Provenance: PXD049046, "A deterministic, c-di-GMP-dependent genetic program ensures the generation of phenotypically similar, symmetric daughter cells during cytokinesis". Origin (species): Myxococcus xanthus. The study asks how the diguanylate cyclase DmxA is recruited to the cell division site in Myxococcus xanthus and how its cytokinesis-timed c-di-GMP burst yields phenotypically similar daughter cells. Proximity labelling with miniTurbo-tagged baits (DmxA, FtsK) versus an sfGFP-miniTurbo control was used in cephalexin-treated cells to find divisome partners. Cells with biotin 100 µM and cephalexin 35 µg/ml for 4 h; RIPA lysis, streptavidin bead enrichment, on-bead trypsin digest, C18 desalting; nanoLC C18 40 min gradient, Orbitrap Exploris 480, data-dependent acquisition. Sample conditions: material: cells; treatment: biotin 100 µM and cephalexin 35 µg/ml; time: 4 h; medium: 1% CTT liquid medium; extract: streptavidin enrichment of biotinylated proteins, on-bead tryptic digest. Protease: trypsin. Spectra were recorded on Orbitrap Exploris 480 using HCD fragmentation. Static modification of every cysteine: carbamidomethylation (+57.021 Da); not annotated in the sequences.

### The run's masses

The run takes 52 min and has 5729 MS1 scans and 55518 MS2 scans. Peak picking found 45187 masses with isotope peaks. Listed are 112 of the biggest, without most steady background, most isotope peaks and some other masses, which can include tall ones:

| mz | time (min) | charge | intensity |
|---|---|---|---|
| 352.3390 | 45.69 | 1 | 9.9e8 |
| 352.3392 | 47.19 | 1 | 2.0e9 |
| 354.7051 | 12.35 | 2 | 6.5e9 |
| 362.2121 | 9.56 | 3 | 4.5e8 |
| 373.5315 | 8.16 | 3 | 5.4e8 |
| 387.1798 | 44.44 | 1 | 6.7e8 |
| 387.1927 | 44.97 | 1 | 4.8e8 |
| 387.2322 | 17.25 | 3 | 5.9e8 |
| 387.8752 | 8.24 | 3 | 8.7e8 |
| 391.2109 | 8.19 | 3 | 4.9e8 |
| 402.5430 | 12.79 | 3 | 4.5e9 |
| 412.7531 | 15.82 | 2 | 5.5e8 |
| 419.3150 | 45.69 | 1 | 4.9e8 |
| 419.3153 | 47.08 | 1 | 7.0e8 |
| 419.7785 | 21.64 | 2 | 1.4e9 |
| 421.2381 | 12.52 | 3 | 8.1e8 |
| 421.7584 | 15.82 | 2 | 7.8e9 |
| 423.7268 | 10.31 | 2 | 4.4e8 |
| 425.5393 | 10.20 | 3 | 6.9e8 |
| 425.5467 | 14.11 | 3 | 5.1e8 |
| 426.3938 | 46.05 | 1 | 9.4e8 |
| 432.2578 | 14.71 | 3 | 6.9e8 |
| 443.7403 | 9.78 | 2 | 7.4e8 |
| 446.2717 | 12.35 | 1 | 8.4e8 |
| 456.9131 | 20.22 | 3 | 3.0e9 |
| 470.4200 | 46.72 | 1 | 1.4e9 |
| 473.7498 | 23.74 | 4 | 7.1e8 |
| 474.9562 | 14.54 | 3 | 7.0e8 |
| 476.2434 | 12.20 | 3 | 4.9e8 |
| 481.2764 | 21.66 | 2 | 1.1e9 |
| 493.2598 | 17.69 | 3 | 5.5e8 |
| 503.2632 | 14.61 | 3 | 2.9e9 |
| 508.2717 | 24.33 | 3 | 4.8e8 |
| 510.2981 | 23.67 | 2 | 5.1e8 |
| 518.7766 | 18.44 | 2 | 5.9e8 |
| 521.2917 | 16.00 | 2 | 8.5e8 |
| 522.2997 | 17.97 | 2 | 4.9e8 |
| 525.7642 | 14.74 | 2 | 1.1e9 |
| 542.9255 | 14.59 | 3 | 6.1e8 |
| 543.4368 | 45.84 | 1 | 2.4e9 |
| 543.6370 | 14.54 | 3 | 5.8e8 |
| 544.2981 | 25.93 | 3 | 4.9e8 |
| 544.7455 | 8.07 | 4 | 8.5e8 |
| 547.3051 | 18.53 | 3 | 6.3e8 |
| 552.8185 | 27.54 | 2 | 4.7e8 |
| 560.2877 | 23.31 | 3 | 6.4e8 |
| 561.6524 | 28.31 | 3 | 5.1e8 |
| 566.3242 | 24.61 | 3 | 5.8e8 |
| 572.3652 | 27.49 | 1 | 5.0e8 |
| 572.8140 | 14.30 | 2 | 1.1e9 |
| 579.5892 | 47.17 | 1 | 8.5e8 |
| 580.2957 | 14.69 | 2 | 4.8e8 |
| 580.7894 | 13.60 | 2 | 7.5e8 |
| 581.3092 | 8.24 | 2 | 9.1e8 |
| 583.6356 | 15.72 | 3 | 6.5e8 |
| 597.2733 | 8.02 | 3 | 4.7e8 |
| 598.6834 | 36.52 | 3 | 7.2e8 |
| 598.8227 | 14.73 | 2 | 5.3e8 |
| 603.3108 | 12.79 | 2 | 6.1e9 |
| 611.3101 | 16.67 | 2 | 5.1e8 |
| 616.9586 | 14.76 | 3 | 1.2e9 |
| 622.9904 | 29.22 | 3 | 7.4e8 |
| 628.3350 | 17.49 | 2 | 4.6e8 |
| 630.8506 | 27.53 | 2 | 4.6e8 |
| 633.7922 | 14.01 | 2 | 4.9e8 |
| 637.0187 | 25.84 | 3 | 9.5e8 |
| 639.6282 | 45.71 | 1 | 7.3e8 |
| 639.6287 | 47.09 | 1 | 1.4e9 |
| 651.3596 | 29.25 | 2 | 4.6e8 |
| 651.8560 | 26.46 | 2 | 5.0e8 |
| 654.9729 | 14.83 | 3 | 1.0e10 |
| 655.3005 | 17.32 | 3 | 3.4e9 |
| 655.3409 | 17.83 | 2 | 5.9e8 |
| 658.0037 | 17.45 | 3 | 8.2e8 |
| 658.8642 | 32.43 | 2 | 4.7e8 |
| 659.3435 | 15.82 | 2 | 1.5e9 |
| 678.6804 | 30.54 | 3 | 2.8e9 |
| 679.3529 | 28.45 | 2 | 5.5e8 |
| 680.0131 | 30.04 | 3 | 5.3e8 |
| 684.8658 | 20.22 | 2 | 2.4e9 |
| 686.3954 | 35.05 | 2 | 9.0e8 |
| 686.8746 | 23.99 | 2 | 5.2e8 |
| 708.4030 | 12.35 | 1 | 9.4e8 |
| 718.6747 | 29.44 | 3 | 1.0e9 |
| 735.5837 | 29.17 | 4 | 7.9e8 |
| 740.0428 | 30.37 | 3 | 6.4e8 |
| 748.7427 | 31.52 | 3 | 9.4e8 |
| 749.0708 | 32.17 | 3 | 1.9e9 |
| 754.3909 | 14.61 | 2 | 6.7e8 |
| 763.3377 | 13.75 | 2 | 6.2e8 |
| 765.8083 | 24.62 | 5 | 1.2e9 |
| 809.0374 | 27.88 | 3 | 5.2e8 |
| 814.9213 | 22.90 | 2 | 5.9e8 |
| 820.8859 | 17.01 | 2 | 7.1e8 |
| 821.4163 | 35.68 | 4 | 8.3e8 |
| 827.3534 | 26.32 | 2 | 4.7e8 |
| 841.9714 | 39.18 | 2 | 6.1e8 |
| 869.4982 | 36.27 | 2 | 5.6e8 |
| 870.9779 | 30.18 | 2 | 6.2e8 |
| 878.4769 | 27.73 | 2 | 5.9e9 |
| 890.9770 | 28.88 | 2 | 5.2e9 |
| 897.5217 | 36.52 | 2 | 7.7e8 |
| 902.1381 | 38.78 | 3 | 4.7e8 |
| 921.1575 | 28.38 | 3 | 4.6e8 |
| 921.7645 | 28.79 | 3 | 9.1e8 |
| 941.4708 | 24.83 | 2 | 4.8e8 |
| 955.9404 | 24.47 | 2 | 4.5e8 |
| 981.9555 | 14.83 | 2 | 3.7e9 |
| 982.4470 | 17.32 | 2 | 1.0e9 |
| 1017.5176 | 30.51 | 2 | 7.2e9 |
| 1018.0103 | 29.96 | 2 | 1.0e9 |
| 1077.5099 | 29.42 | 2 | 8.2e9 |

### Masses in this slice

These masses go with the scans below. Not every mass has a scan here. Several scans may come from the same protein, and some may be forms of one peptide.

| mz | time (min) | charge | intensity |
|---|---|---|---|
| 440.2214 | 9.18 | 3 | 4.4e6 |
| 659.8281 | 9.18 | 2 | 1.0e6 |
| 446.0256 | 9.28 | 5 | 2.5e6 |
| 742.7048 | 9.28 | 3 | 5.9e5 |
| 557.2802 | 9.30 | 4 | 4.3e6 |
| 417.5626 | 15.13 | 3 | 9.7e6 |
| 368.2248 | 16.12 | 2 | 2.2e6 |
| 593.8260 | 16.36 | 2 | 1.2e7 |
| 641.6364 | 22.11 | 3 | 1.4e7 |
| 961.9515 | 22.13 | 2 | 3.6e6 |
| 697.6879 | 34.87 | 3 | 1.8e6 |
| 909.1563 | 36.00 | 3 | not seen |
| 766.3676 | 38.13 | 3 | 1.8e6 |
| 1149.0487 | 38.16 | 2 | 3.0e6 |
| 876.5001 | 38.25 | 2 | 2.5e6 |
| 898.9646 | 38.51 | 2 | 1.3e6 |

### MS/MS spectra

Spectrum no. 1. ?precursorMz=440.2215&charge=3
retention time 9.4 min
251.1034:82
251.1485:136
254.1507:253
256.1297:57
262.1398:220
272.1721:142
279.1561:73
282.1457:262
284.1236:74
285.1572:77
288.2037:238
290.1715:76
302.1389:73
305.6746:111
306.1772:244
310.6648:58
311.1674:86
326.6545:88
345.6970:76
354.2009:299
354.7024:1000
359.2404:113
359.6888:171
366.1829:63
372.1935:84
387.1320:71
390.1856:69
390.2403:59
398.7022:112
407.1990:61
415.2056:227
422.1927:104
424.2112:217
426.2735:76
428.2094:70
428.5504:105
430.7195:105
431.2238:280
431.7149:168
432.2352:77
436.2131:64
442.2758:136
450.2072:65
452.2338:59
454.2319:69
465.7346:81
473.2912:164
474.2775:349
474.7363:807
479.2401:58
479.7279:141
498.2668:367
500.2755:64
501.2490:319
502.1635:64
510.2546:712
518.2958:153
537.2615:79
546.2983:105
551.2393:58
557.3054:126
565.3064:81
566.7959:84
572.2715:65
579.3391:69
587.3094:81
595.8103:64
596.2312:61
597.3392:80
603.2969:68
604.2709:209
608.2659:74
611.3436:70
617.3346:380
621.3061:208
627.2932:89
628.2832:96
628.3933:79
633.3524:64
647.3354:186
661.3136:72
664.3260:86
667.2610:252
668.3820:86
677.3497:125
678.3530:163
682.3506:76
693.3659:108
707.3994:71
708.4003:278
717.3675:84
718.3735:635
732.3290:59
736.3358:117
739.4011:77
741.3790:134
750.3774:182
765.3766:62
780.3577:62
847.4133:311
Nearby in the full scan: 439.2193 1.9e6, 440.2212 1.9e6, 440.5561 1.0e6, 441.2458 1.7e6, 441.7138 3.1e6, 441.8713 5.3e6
Putative peptide: EGLATEAEQKDK
Est. probability: 99%
Lower-ranked matches: none found
Source protein: Chaperone protein HtpG (htpG, Q1CZI7)
Peak assignments: 262.1398 (y2), 282.1457 (b3-H2O), 359.6888 (y6++), 415.2056 (y7-H2O++), 424.2112 (y7++), 454.2319 (b5-H2O), 465.7346 (y8-H2O++), 474.7363 (y8++), 501.2490 (y9-H2O++), 510.2546 (y9++), 518.2958 (y4), 566.7959 (y10++), 647.3354 (y5), 718.3735 (y6), 847.4133 (y7)

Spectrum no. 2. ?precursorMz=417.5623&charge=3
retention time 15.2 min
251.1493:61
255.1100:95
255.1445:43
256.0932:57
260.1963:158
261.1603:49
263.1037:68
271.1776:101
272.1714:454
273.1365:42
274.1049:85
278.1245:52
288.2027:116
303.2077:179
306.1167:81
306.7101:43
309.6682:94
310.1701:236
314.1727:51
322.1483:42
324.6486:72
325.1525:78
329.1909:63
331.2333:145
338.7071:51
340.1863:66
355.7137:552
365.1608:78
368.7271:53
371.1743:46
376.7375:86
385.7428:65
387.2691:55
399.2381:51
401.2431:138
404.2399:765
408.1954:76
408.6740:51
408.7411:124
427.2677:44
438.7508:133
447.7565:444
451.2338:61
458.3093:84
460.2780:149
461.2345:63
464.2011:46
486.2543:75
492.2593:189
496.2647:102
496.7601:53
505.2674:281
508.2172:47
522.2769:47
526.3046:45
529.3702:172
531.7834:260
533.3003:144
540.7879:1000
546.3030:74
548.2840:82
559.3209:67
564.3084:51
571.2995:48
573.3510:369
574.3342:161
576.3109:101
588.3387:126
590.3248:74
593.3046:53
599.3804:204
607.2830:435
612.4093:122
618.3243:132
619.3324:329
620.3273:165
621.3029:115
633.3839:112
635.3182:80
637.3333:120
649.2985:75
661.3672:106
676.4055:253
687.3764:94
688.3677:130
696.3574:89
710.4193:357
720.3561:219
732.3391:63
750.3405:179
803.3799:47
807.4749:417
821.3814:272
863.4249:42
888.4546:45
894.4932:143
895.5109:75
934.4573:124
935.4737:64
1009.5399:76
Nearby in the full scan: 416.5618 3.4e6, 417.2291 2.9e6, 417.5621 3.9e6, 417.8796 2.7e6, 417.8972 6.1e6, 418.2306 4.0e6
Putative peptide: AVADSPHLEALK
Est. probability: 99%
Lower-ranked matches: none found
Source protein: Chaperone protein HtpG (htpG, Q1CZI7)
Peak assignments: 256.0932 (internal ADS-H2O), 260.1963 (y2), 274.1049 (internal ADS), 314.1727 (internal LEA), 322.1483 (internal SPH), 331.2333 (y3), 355.7137 (y6++), 404.2399 (y7++), 438.7508 (y8-H2O++), 447.7565 (y8++), 451.2338 (internal HLEA), 460.2780 (y4), 496.2647 (y9-H2O++), 496.7601 (y9-NH3++), 505.2674 (y9++), 531.7834 (y10-H2O++), 540.7879 (y10++), 548.2840 (internal PHLEA), 573.3510 (y5), 590.3248 (y11++), 661.3672 (internal PHLEAL), 710.4193 (y6), 807.4749 (y7), 894.4932 (y8), 1009.5399 (y9)

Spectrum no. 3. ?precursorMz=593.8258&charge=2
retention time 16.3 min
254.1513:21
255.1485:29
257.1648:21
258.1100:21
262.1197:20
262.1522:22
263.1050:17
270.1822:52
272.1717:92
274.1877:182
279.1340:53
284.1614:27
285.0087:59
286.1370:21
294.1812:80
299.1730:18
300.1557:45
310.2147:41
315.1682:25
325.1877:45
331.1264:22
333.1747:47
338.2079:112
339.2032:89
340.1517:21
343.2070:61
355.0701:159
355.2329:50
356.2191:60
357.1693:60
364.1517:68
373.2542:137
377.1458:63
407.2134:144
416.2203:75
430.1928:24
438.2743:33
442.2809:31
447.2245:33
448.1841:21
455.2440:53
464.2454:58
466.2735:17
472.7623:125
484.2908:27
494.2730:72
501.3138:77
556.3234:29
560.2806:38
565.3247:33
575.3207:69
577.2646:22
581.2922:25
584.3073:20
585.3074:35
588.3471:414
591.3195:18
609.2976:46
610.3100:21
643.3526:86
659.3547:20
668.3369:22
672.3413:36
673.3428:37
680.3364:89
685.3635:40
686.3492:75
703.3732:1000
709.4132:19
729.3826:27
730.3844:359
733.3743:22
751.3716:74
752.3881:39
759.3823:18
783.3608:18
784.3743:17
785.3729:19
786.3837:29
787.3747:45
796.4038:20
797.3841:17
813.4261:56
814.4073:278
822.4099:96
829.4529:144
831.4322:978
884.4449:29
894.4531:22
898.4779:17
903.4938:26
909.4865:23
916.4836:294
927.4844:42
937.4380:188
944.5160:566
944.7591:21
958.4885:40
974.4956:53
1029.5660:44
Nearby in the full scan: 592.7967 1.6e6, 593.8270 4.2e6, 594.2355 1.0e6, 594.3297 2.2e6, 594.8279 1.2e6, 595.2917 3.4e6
Putative peptide: ELLQDSQVVR
Est. probability: 99%
Lower-ranked matches: none found
Source protein: Chaperone protein HtpG (htpG, Q1CZI7)
Peak assignments: 274.1877 (y2), 315.1682 (internal SQV), 331.1264 (internal QDS), 338.2079 (b3-H2O), 355.2329 (internal LLQ), 356.2191 (b3), 373.2542 (y3), 407.2134 (y7-H2O++), 416.2203 (y7++), 430.1928 (internal DSQV), 464.2454 (y8-NH3++), 472.7623 (y8++), 484.2908 (y4-NH3), 501.3138 (y4), 581.2922 (b5-H2O), 585.3074 (precursor-NH3++), 588.3471 (y5), 685.3635 (y6-H2O), 703.3732 (y6), 813.4261 (y7-H2O), 831.4322 (y7), 927.4844 (y8-NH3), 944.5160 (y8)

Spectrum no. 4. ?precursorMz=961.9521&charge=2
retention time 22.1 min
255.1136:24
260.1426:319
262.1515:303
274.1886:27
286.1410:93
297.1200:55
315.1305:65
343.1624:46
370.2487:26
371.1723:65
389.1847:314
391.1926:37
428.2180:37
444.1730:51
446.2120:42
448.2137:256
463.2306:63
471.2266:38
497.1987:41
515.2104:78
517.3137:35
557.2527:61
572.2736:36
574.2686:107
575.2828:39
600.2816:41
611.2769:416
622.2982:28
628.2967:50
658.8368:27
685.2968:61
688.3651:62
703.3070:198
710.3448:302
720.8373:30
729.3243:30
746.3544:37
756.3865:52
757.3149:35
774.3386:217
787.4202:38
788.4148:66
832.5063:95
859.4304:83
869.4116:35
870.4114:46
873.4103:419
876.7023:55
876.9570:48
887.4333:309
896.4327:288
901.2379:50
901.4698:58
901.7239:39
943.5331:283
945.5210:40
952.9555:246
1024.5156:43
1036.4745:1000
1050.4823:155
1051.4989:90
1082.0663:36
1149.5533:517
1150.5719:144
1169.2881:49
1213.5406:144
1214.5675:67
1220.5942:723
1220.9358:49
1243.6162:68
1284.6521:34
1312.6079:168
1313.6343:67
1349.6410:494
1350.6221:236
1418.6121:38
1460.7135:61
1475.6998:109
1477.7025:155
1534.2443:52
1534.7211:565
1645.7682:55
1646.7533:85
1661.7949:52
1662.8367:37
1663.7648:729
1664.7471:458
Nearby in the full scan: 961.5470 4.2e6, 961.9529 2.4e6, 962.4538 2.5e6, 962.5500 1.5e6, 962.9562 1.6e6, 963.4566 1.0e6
Putative peptide: MKEGQEAIYYVYGESR
Est. probability: 99%
Lower-ranked matches: none found
Source protein: Chaperone protein HtpG (htpG, Q1CZI7)
Peak assignments: 260.1426 (b2), 262.1515 (y2), 297.1200 (internal EGQ-H2O), 315.1305 (internal EGQ), 371.1723 (b3-H2O), 389.1847 (b3), 391.1926 (y3), 444.1730 (internal EGQE), 446.2120 (b4), 448.2137 (y4), 574.2686 (b5), 575.2828 (y9++), 611.2769 (y5), 685.2968 (b6-H2O), 703.3070 (b6), 710.3448 (y6), 746.3544 (a7), 757.3149 (b7-NH3), 774.3386 (b7), 859.4304 (a8), 869.4116 (b8-H2O), 870.4114 (b8-NH3), 873.4103 (y7), 887.4333 (b8), 896.4327 (y15++), 952.9555 (precursor-H2O++), 1036.4745 (y8), 1050.4823 (b9), 1149.5533 (y9), 1213.5406 (b10), 1220.5942 (y10), 1312.6079 (b11), 1349.6410 (y11), 1475.6998 (b12), 1477.7025 (y12), 1534.7211 (y13), 1645.7682 (y14-H2O), 1646.7533 (y14-NH3), 1663.7648 (y14)

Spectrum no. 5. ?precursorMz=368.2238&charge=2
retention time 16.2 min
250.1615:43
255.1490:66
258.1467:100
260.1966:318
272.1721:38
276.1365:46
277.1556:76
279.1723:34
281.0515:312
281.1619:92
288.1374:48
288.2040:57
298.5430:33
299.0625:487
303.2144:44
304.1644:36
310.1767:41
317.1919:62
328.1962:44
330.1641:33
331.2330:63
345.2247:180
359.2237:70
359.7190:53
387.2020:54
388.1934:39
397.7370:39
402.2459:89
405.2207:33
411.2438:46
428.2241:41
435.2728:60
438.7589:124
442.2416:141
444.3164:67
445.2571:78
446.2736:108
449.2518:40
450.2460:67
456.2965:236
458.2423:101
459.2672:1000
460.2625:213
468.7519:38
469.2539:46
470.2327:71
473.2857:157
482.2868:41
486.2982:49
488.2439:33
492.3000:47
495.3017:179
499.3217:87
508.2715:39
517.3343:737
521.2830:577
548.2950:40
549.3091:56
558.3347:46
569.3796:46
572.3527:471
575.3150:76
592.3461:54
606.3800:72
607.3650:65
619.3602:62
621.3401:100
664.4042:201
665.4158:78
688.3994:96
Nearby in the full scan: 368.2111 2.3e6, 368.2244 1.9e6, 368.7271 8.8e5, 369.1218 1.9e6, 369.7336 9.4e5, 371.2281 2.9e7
Putative peptide: AFGTVLK
Est. probability: 90%
Lower-ranked matches: none found
Source protein: Chaperone protein HtpG (htpG, Q1CZI7)
Peak assignments: 250.1615 (y5-H2O++), 260.1966 (y2), 276.1365 (b3), 359.2237 (precursor-H2O++), 458.2423 (b5-H2O), 499.3217 (y5-H2O), 517.3343 (y5), 664.4042 (y6)

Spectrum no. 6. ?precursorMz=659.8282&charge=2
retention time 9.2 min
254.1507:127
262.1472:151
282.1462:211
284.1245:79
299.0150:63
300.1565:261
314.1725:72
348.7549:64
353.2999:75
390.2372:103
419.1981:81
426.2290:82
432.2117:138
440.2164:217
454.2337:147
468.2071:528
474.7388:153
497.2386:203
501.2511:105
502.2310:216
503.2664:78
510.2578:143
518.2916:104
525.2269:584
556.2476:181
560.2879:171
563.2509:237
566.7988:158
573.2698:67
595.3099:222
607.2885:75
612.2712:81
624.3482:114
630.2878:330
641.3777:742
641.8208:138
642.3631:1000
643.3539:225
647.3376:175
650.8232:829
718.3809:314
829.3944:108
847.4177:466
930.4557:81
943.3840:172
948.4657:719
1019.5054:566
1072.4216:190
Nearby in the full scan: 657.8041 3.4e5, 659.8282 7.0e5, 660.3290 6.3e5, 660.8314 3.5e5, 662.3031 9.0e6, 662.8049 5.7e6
The same neutral mass as scan 1, in a different charge state and at about the same time. Shared peaks include that scan's y4, y5, y6, y7, y8++, y9++ and y10++.
Putative peptide: EGLATEAEQKDK
Est. probability: 99%
Lower-ranked matches: none found
Source protein: Chaperone protein HtpG (htpG, Q1CZI7)
Peak assignments: 282.1462 (b3-H2O), 300.1565 (b3), 390.2372 (y3), 454.2337 (b5-H2O), 474.7388 (y8++), 501.2511 (y9-H2O++), 510.2578 (y9++), 518.2916 (y4), 566.7988 (y10++), 595.3099 (y11++), 647.3376 (y5), 650.8232 (precursor-H2O++), 718.3809 (y6), 847.4177 (y7), 930.4557 (y8-H2O), 948.4657 (y8), 1019.5054 (y9)

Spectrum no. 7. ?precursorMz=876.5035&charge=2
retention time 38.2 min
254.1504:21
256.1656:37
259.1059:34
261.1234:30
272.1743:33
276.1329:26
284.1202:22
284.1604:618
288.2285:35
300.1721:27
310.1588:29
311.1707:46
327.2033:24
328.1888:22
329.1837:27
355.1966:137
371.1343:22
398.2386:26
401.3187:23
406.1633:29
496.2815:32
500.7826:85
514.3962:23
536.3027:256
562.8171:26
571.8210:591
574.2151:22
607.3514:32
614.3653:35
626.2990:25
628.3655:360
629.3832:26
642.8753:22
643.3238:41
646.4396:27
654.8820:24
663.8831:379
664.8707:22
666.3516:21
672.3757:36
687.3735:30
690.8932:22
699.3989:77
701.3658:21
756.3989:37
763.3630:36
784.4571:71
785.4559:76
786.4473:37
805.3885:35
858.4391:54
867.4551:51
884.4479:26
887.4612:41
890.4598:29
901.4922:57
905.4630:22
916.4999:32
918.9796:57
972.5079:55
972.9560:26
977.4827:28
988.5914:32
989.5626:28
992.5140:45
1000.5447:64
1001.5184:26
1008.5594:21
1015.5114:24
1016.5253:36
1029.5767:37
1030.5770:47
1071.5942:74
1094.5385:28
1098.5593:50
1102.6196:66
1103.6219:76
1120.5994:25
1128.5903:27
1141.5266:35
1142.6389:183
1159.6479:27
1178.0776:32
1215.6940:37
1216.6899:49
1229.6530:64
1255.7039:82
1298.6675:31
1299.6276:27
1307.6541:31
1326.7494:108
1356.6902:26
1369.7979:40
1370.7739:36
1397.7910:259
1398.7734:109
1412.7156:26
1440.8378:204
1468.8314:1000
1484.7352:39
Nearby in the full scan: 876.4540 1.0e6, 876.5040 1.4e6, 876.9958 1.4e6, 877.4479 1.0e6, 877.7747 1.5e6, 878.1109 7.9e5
Putative peptide: RMTGLLTQVAALAAAPAP
Est. probability: 90%
Lower-ranked matches: none found
Source protein: Chaperone protein HtpG (htpG, Q1CZI7)
Peak assignments: 256.1656 (internal AAL), 284.1604 (y3), 311.1707 (internal AAAP), 327.2033 (internal AALA), 329.1837 (internal TQV), 355.1966 (y4), 500.7826 (b9++), 536.3027 (b10++), 562.8171 (b11-H2O++), 571.8210 (b11++), 628.3655 (b12++), 654.8820 (b13-H2O++), 663.8831 (b13++), 690.8932 (b14-NH3++), 699.3989 (b14++), 756.3989 (b7-NH3), 901.4922 (b8), 1071.5942 (b10), 1142.6389 (b11), 1255.7039 (b12), 1326.7494 (b13), 1369.7979 (a14), 1397.7910 (b14), 1440.8378 (a15), 1468.8314 (b15)

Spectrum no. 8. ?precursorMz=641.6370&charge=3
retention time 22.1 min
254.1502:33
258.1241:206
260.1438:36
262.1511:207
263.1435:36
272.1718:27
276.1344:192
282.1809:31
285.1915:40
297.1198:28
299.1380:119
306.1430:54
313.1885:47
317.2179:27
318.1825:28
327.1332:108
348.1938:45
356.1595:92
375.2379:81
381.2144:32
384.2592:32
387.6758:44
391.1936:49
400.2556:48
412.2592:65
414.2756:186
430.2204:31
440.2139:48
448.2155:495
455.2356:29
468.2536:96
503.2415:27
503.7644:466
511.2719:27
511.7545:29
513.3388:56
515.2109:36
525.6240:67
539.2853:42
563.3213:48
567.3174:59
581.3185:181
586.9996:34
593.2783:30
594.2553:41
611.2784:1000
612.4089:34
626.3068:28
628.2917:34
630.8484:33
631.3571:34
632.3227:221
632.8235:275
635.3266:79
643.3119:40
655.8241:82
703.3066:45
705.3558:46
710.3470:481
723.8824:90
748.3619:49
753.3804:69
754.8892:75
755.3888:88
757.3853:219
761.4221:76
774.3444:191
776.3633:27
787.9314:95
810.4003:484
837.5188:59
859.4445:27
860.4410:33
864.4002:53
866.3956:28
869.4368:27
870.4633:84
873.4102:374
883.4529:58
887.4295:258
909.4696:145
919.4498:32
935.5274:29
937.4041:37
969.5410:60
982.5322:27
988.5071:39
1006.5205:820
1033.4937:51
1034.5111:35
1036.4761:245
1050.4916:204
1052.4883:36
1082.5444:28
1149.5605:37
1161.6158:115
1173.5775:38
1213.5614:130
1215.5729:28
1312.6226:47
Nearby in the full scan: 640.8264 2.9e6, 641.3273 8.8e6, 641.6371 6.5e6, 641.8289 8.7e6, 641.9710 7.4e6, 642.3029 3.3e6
The same neutral mass as scan 4, at another charge and at about the same time. Recurring here: that scan's y2, y3, y4, y5, y6, y7, y8 and y9.
Putative peptide: MKEGQEAIYYVYGESR
Est. probability: 99%
Lower-ranked matches: none found
Source protein: Chaperone protein HtpG (htpG, Q1CZI7)
Peak assignments: 260.1438 (b2), 262.1511 (y2), 306.1430 (y5++), 348.1938 (internal AIY), 387.6758 (b7++), 391.1936 (y3), 448.2155 (y4), 539.2853 (internal IYYV), 594.2553 (y5-NH3), 611.2784 (y5), 703.3066 (b6), 710.3470 (y6), 774.3444 (b7), 873.4102 (y7), 887.4295 (b8), 1036.4761 (y8), 1050.4916 (b9), 1149.5605 (y9), 1213.5614 (b10), 1312.6226 (b11)
Probable co-eluting peptide: QFPVGGEVSFSK/2 at m/z 641.33, with 276.1344 (b2), 381.2144 (y3), 567.3174 (y5), 753.3804 (y7), 810.4003 (y8), 909.4696 (y9), 1006.5205 (y10)

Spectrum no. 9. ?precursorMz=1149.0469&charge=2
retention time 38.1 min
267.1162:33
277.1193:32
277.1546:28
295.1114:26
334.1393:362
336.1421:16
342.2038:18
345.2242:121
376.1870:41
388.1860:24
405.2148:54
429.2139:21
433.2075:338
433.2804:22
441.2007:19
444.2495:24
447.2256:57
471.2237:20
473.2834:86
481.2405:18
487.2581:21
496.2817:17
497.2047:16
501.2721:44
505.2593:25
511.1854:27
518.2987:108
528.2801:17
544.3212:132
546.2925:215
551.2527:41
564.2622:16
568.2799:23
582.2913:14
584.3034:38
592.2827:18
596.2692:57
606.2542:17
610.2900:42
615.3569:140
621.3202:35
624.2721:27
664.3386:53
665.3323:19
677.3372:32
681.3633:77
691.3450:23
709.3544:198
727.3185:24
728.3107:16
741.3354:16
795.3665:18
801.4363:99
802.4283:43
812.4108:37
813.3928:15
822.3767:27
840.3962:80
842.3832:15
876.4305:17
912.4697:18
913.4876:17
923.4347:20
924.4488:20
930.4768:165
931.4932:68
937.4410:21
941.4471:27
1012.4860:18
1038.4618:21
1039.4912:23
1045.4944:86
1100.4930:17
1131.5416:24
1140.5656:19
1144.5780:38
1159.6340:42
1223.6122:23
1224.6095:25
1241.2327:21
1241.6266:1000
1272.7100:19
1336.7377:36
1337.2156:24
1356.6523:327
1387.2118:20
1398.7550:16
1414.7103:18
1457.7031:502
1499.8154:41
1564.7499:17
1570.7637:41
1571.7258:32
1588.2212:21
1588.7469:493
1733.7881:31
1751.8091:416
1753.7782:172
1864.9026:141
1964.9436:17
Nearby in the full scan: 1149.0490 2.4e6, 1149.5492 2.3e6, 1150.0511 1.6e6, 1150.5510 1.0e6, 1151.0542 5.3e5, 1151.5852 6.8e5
Putative peptide: GFEVLYMTDPVDEWAAQGLR
Est. probability: 99%
Lower-ranked matches: none found
Source protein: Chaperone protein HtpG (htpG, Q1CZI7)
Peak assignments: 267.1162 (internal YM-CO), 277.1193 (internal FE), 277.1546 (internal LY), 295.1114 (internal YM), 334.1393 (b3), 342.2038 (internal EVL), 345.2242 (y3), 376.1870 (internal FEV), 405.2148 (a4), 433.2075 (b4), 441.2007 (internal PVDE), 473.2834 (y4), 511.1854 (internal YMTD), 518.2987 (a5), 528.2801 (b5-H2O), 544.3212 (y5), 546.2925 (b5), 615.3569 (y6), 621.3202 (y11++), 681.3633 (a6), 691.3450 (b6-H2O), 709.3544 (b6), 801.4363 (y7), 822.3767 (b7-H2O), 840.3962 (b7), 912.4697 (y8-H2O), 923.4347 (b8-H2O), 930.4768 (y8), 941.4471 (b8), 1038.4618 (b9-H2O), 1045.4944 (y9), 1144.5780 (y10), 1223.6122 (y11-H2O), 1224.6095 (y11-NH3), 1241.6266 (y11), 1356.6523 (y12), 1457.7031 (y13), 1571.7258 (y14-NH3), 1588.7469 (y14), 1733.7881 (y15-H2O), 1751.8091 (y15), 1753.7782 (b15), 1864.9026 (y16)

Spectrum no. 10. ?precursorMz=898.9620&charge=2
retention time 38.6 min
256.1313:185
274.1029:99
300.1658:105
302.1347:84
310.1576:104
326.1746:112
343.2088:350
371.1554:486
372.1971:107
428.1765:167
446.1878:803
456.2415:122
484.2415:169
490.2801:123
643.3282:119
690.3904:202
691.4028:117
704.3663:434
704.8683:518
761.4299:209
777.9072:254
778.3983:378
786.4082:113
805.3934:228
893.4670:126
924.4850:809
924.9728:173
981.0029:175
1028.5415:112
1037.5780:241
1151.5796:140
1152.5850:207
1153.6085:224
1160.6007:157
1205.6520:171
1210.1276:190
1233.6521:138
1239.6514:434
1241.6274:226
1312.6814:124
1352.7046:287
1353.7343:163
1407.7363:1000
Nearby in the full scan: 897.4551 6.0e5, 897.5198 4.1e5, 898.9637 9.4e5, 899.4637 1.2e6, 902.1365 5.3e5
Putative peptide: ELFPASDIYASLFPAR
Est. probability: 99%
Lower-ranked matches: none found
Source protein: Arginine N-succinyltransferase (BHS09_32420, A0AAE6G670)
Peak assignments: 256.1313 (internal PAS), 274.1029 (internal ASD), 343.2088 (y3), 371.1554 (internal PASD), 372.1971 (b3-H2O), 484.2415 (internal PASDI), 490.2801 (y4), 690.3904 (y6), 704.3663 (y13++), 704.8683 (y13++ M+1), 761.4299 (y7), 777.9072 (y14++), 924.4850 (y8), 1037.5780 (y9), 1152.5850 (y10), 1239.6514 (y11), 1407.7363 (y13)

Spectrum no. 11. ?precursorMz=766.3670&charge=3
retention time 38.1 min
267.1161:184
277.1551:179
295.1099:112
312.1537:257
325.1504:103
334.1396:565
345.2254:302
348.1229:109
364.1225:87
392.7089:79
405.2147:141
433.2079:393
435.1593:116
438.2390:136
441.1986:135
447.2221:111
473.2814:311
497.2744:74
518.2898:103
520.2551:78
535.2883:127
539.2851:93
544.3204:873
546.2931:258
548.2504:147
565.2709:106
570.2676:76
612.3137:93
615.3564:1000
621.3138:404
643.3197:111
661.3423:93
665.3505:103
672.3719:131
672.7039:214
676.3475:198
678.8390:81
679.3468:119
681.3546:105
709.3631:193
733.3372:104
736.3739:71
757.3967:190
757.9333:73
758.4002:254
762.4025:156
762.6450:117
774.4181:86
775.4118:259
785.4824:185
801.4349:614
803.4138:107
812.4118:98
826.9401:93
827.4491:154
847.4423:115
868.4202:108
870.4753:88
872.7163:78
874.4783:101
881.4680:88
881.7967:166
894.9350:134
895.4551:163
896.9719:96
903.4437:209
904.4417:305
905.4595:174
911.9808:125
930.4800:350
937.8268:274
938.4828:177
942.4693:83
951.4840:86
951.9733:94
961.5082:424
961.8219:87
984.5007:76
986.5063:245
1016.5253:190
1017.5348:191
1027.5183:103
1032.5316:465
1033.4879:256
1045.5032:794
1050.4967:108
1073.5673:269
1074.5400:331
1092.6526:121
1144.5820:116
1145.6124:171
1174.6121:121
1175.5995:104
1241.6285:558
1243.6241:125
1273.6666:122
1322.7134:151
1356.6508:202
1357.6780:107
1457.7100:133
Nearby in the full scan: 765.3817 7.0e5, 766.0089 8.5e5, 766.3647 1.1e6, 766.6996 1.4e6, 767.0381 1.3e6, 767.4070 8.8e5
The same neutral mass as scan 9, at another charge and at about the same time. Shared peaks include scan 9's y7, y8, y9, y10, y11, y11++, y12 and y13.
Putative peptide: GFEVLYMTDPVDEWAAQGLR
Est. probability: 99%
Lower-ranked matches: none found
Source protein: Chaperone protein HtpG (htpG, Q1CZI7)
Peak assignments: 312.1537 (internal DPV), 334.1396 (b3), 345.2254 (y3), 348.1229 (internal MTD), 392.7089 (y7-NH3++), 405.2147 (a4), 433.2079 (b4), 441.1986 (internal PVDE), 473.2814 (y4), 544.3204 (y5), 546.2931 (b5), 612.3137 (y11-H2O++), 615.3564 (y6), 621.3138 (y11++), 678.8390 (y12++), 679.3468 (y12++ M+1), 709.3631 (b6), 801.4349 (y7), 930.4800 (y8), 1045.5032 (y9), 1144.5820 (y10), 1241.6285 (y11), 1356.6508 (y12), 1457.7100 (y13)
Probable co-eluting peptide: QHDALLGAEDPKLSEMALLASVVHTYQK/4 at m/z 766.90, with 539.2851 (y4), 565.2709 (b5), 775.4118 (y6), 874.4783 (y7), 961.5082 (y8)

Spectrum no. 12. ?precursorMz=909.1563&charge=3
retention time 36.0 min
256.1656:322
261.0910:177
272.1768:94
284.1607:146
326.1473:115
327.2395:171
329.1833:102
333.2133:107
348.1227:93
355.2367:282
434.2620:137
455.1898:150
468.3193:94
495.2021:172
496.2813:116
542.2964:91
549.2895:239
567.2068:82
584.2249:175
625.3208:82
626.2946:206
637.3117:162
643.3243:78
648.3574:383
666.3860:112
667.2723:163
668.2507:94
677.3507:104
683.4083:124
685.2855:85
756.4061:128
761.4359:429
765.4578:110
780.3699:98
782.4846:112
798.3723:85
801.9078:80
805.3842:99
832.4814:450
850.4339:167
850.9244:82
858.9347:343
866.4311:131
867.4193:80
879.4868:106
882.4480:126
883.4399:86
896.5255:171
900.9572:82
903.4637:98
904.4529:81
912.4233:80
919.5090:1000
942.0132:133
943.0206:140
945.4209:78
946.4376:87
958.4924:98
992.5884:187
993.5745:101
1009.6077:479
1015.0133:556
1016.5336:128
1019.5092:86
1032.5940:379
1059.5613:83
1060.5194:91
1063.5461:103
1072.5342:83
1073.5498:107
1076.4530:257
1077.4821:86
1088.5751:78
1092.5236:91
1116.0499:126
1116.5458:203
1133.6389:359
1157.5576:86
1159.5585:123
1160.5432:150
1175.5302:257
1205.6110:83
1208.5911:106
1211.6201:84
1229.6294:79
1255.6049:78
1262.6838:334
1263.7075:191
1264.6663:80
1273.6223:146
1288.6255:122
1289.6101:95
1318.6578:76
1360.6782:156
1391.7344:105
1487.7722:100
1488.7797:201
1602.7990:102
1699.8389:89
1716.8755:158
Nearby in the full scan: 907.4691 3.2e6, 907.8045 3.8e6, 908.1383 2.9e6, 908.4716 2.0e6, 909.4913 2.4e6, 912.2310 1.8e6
Putative peptide: LAAVLNTVNLPNNEETLSAIVDTSVK
Est. probability: 99%
Lower-ranked matches: none found
Source protein: Arginine N-succinyltransferase (BHS09_32420, A0AAE6G670)
Peak assignments: 256.1656 (b3), 326.1473 (internal PNN), 327.2395 (a4), 329.1833 (internal LNT), 333.2133 (y3), 355.2367 (b4), 434.2620 (y4), 455.1898 (internal PNNE), 468.3193 (b5), 549.2895 (y5), 648.3574 (y6), 666.3860 (b7-NH3), 683.4083 (b7), 761.4359 (y7), 765.4578 (b8-NH3), 782.4846 (b8), 801.9078 (y15-NH3++), 832.4814 (y8), 850.4339 (y16-NH3++), 858.9347 (y16++), 879.4868 (b9-NH3), 896.5255 (b9), 919.5090 (y9), 992.5884 (b10-NH3), 1009.6077 (b10), 1032.5940 (y10), 1063.5461 (y20-H2O++), 1133.6389 (y11), 1262.6838 (y12), 1391.7344 (y13), 1487.7722 (y14-H2O), 1602.7990 (y15-NH3), 1699.8389 (y16-NH3), 1716.8755 (y16)

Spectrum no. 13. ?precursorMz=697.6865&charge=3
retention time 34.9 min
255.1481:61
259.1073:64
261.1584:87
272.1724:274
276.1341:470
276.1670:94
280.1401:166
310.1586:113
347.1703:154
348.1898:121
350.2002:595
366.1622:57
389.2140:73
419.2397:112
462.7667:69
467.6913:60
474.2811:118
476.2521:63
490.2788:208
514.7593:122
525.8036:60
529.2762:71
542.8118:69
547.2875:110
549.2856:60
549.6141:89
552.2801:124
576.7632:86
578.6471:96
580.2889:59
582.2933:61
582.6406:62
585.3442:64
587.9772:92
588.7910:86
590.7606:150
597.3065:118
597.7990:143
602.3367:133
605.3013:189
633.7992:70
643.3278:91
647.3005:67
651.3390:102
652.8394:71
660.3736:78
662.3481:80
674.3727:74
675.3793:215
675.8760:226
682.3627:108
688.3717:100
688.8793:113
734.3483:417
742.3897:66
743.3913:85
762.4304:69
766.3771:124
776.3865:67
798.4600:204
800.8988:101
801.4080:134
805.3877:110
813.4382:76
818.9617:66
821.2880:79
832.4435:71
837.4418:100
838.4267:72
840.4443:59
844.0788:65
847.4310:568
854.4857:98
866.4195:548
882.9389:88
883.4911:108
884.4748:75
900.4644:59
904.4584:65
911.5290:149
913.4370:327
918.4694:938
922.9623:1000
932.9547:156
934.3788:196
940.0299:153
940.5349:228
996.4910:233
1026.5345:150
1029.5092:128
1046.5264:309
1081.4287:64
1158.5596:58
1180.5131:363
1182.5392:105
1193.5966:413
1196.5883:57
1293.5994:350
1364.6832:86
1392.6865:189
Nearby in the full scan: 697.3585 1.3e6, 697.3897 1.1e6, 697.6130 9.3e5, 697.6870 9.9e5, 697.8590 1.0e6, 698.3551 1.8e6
Putative peptide: VFIMDRCEELVPQWLR
Est. probability: 99%
Lower-ranked matches: none found
Source protein: Chaperone protein HtpG (htpG, Q1CZI7)
Peak assignments: 350.2002 (y5++), 474.2811 (y3), 590.7606 (b9++), 602.3367 (y4), 647.3005 (b10++), 682.3627 (y5-NH3), 743.3913 (y11++), 798.4600 (y6), 800.8988 (y12++), 866.4195 (y13++), 922.9623 (y14++), 996.4910 (y15++), 1180.5131 (b9), 1293.5994 (b10)

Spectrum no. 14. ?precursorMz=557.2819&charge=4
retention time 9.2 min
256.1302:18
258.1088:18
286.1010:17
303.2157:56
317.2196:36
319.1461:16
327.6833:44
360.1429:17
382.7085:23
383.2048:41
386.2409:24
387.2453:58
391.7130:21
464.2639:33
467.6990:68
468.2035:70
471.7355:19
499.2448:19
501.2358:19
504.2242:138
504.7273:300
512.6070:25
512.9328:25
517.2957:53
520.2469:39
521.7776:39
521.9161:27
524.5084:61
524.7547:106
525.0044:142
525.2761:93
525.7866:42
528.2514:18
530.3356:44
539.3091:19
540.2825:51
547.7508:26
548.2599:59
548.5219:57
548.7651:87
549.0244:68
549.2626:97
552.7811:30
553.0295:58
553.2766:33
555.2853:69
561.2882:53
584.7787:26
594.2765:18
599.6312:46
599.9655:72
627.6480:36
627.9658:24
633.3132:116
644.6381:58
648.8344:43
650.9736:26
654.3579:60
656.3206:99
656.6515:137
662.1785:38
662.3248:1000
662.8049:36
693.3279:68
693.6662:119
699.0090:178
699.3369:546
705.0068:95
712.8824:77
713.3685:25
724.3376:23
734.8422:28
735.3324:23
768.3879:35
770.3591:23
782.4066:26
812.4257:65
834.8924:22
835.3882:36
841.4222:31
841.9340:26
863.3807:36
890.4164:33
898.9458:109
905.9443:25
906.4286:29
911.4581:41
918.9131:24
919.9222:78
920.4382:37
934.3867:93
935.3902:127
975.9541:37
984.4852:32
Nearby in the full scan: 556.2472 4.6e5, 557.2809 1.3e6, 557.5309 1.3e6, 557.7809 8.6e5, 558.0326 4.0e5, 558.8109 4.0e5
Putative peptide: LQSTDEQKKEQEQHAEGLK
Est. probability: 99%
Lower-ranked matches: none found
Source protein: Chaperone protein HtpG (htpG, Q1CZI7)
Peak assignments: 258.1088 (internal AEG), 317.2196 (y3), 327.6833 (y6++), 382.7085 (y7-H2O++), 383.2048 (y7-NH3++), 386.2409 (internal KKE), 391.7130 (y7++), 517.2957 (y5), 552.7811 (precursor-H2O++++), 553.0295 (precursor-NH3++++), 553.2766 (precursor-NH3++++ M+1), 561.2882 (y14+++), 584.7787 (y10++), 594.2765 (b15+++), 599.6312 (y15+++), 599.9655 (y15+++ M+1), 633.3132 (y16+++), 648.8344 (y11++), 654.3579 (y6), 656.3206 (b17+++), 656.6515 (b17+++ M+1), 662.3248 (y17+++), 705.0068 (y18+++), 712.8824 (y12++), 768.3879 (y13-NH3++), 782.4066 (y7), 841.4222 (y14++), 890.4164 (y15-NH3++), 898.9458 (y15++), 911.4581 (y8), 984.4852 (y17-NH3++)

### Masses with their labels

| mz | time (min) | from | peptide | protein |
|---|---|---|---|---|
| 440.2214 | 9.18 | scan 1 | EGLATEAEQKDK | htpG |
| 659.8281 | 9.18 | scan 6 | EGLATEAEQKDK | htpG |
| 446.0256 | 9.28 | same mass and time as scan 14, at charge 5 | LQSTDEQKKEQEQHAEGLK | htpG |
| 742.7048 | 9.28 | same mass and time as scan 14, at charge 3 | LQSTDEQKKEQEQHAEGLK | htpG |
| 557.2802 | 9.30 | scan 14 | LQSTDEQKKEQEQHAEGLK | htpG |
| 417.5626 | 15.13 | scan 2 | AVADSPHLEALK | htpG |
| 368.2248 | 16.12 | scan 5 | AFGTVLK | htpG |
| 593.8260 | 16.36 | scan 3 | ELLQDSQVVR | htpG |
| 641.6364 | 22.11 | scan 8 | MKEGQEAIYYVYGESR | htpG |
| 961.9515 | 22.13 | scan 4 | MKEGQEAIYYVYGESR | htpG |
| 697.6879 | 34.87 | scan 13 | VFIMDRCEELVPQWLR | htpG |
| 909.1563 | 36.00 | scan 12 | LAAVLNTVNLPNNEETLSAIVDTSVK | Arginine N-succinyltransferase (A0AAE6G670) |
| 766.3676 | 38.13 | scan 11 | GFEVLYMTDPVDEWAAQGLR | htpG |
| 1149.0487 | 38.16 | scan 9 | GFEVLYMTDPVDEWAAQGLR | htpG |
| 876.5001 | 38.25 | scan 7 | RMTGLLTQVAALAAAPAP | htpG |
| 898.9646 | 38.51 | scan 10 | ELFPASDIYASLFPAR | Arginine N-succinyltransferase (A0AAE6G670) |

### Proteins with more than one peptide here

- Scans 1, 2, 3, 4, 5, 6, 7, 8, 9, 11, 13 and 14: 9 peptides of Chaperone protein HtpG (htpG, Q1CZI7). These scans cover residues 312-327, 345-354, 385-403, 428-443, 445-456, 459-478, 495-513 and 627-644 of its 654 residues.
- Scans 10 and 12: 2 peptides of Arginine N-succinyltransferase (BHS09_32420, A0AAE6G670). These scans cover residues 18-43 and 206-221 of its 341 residues.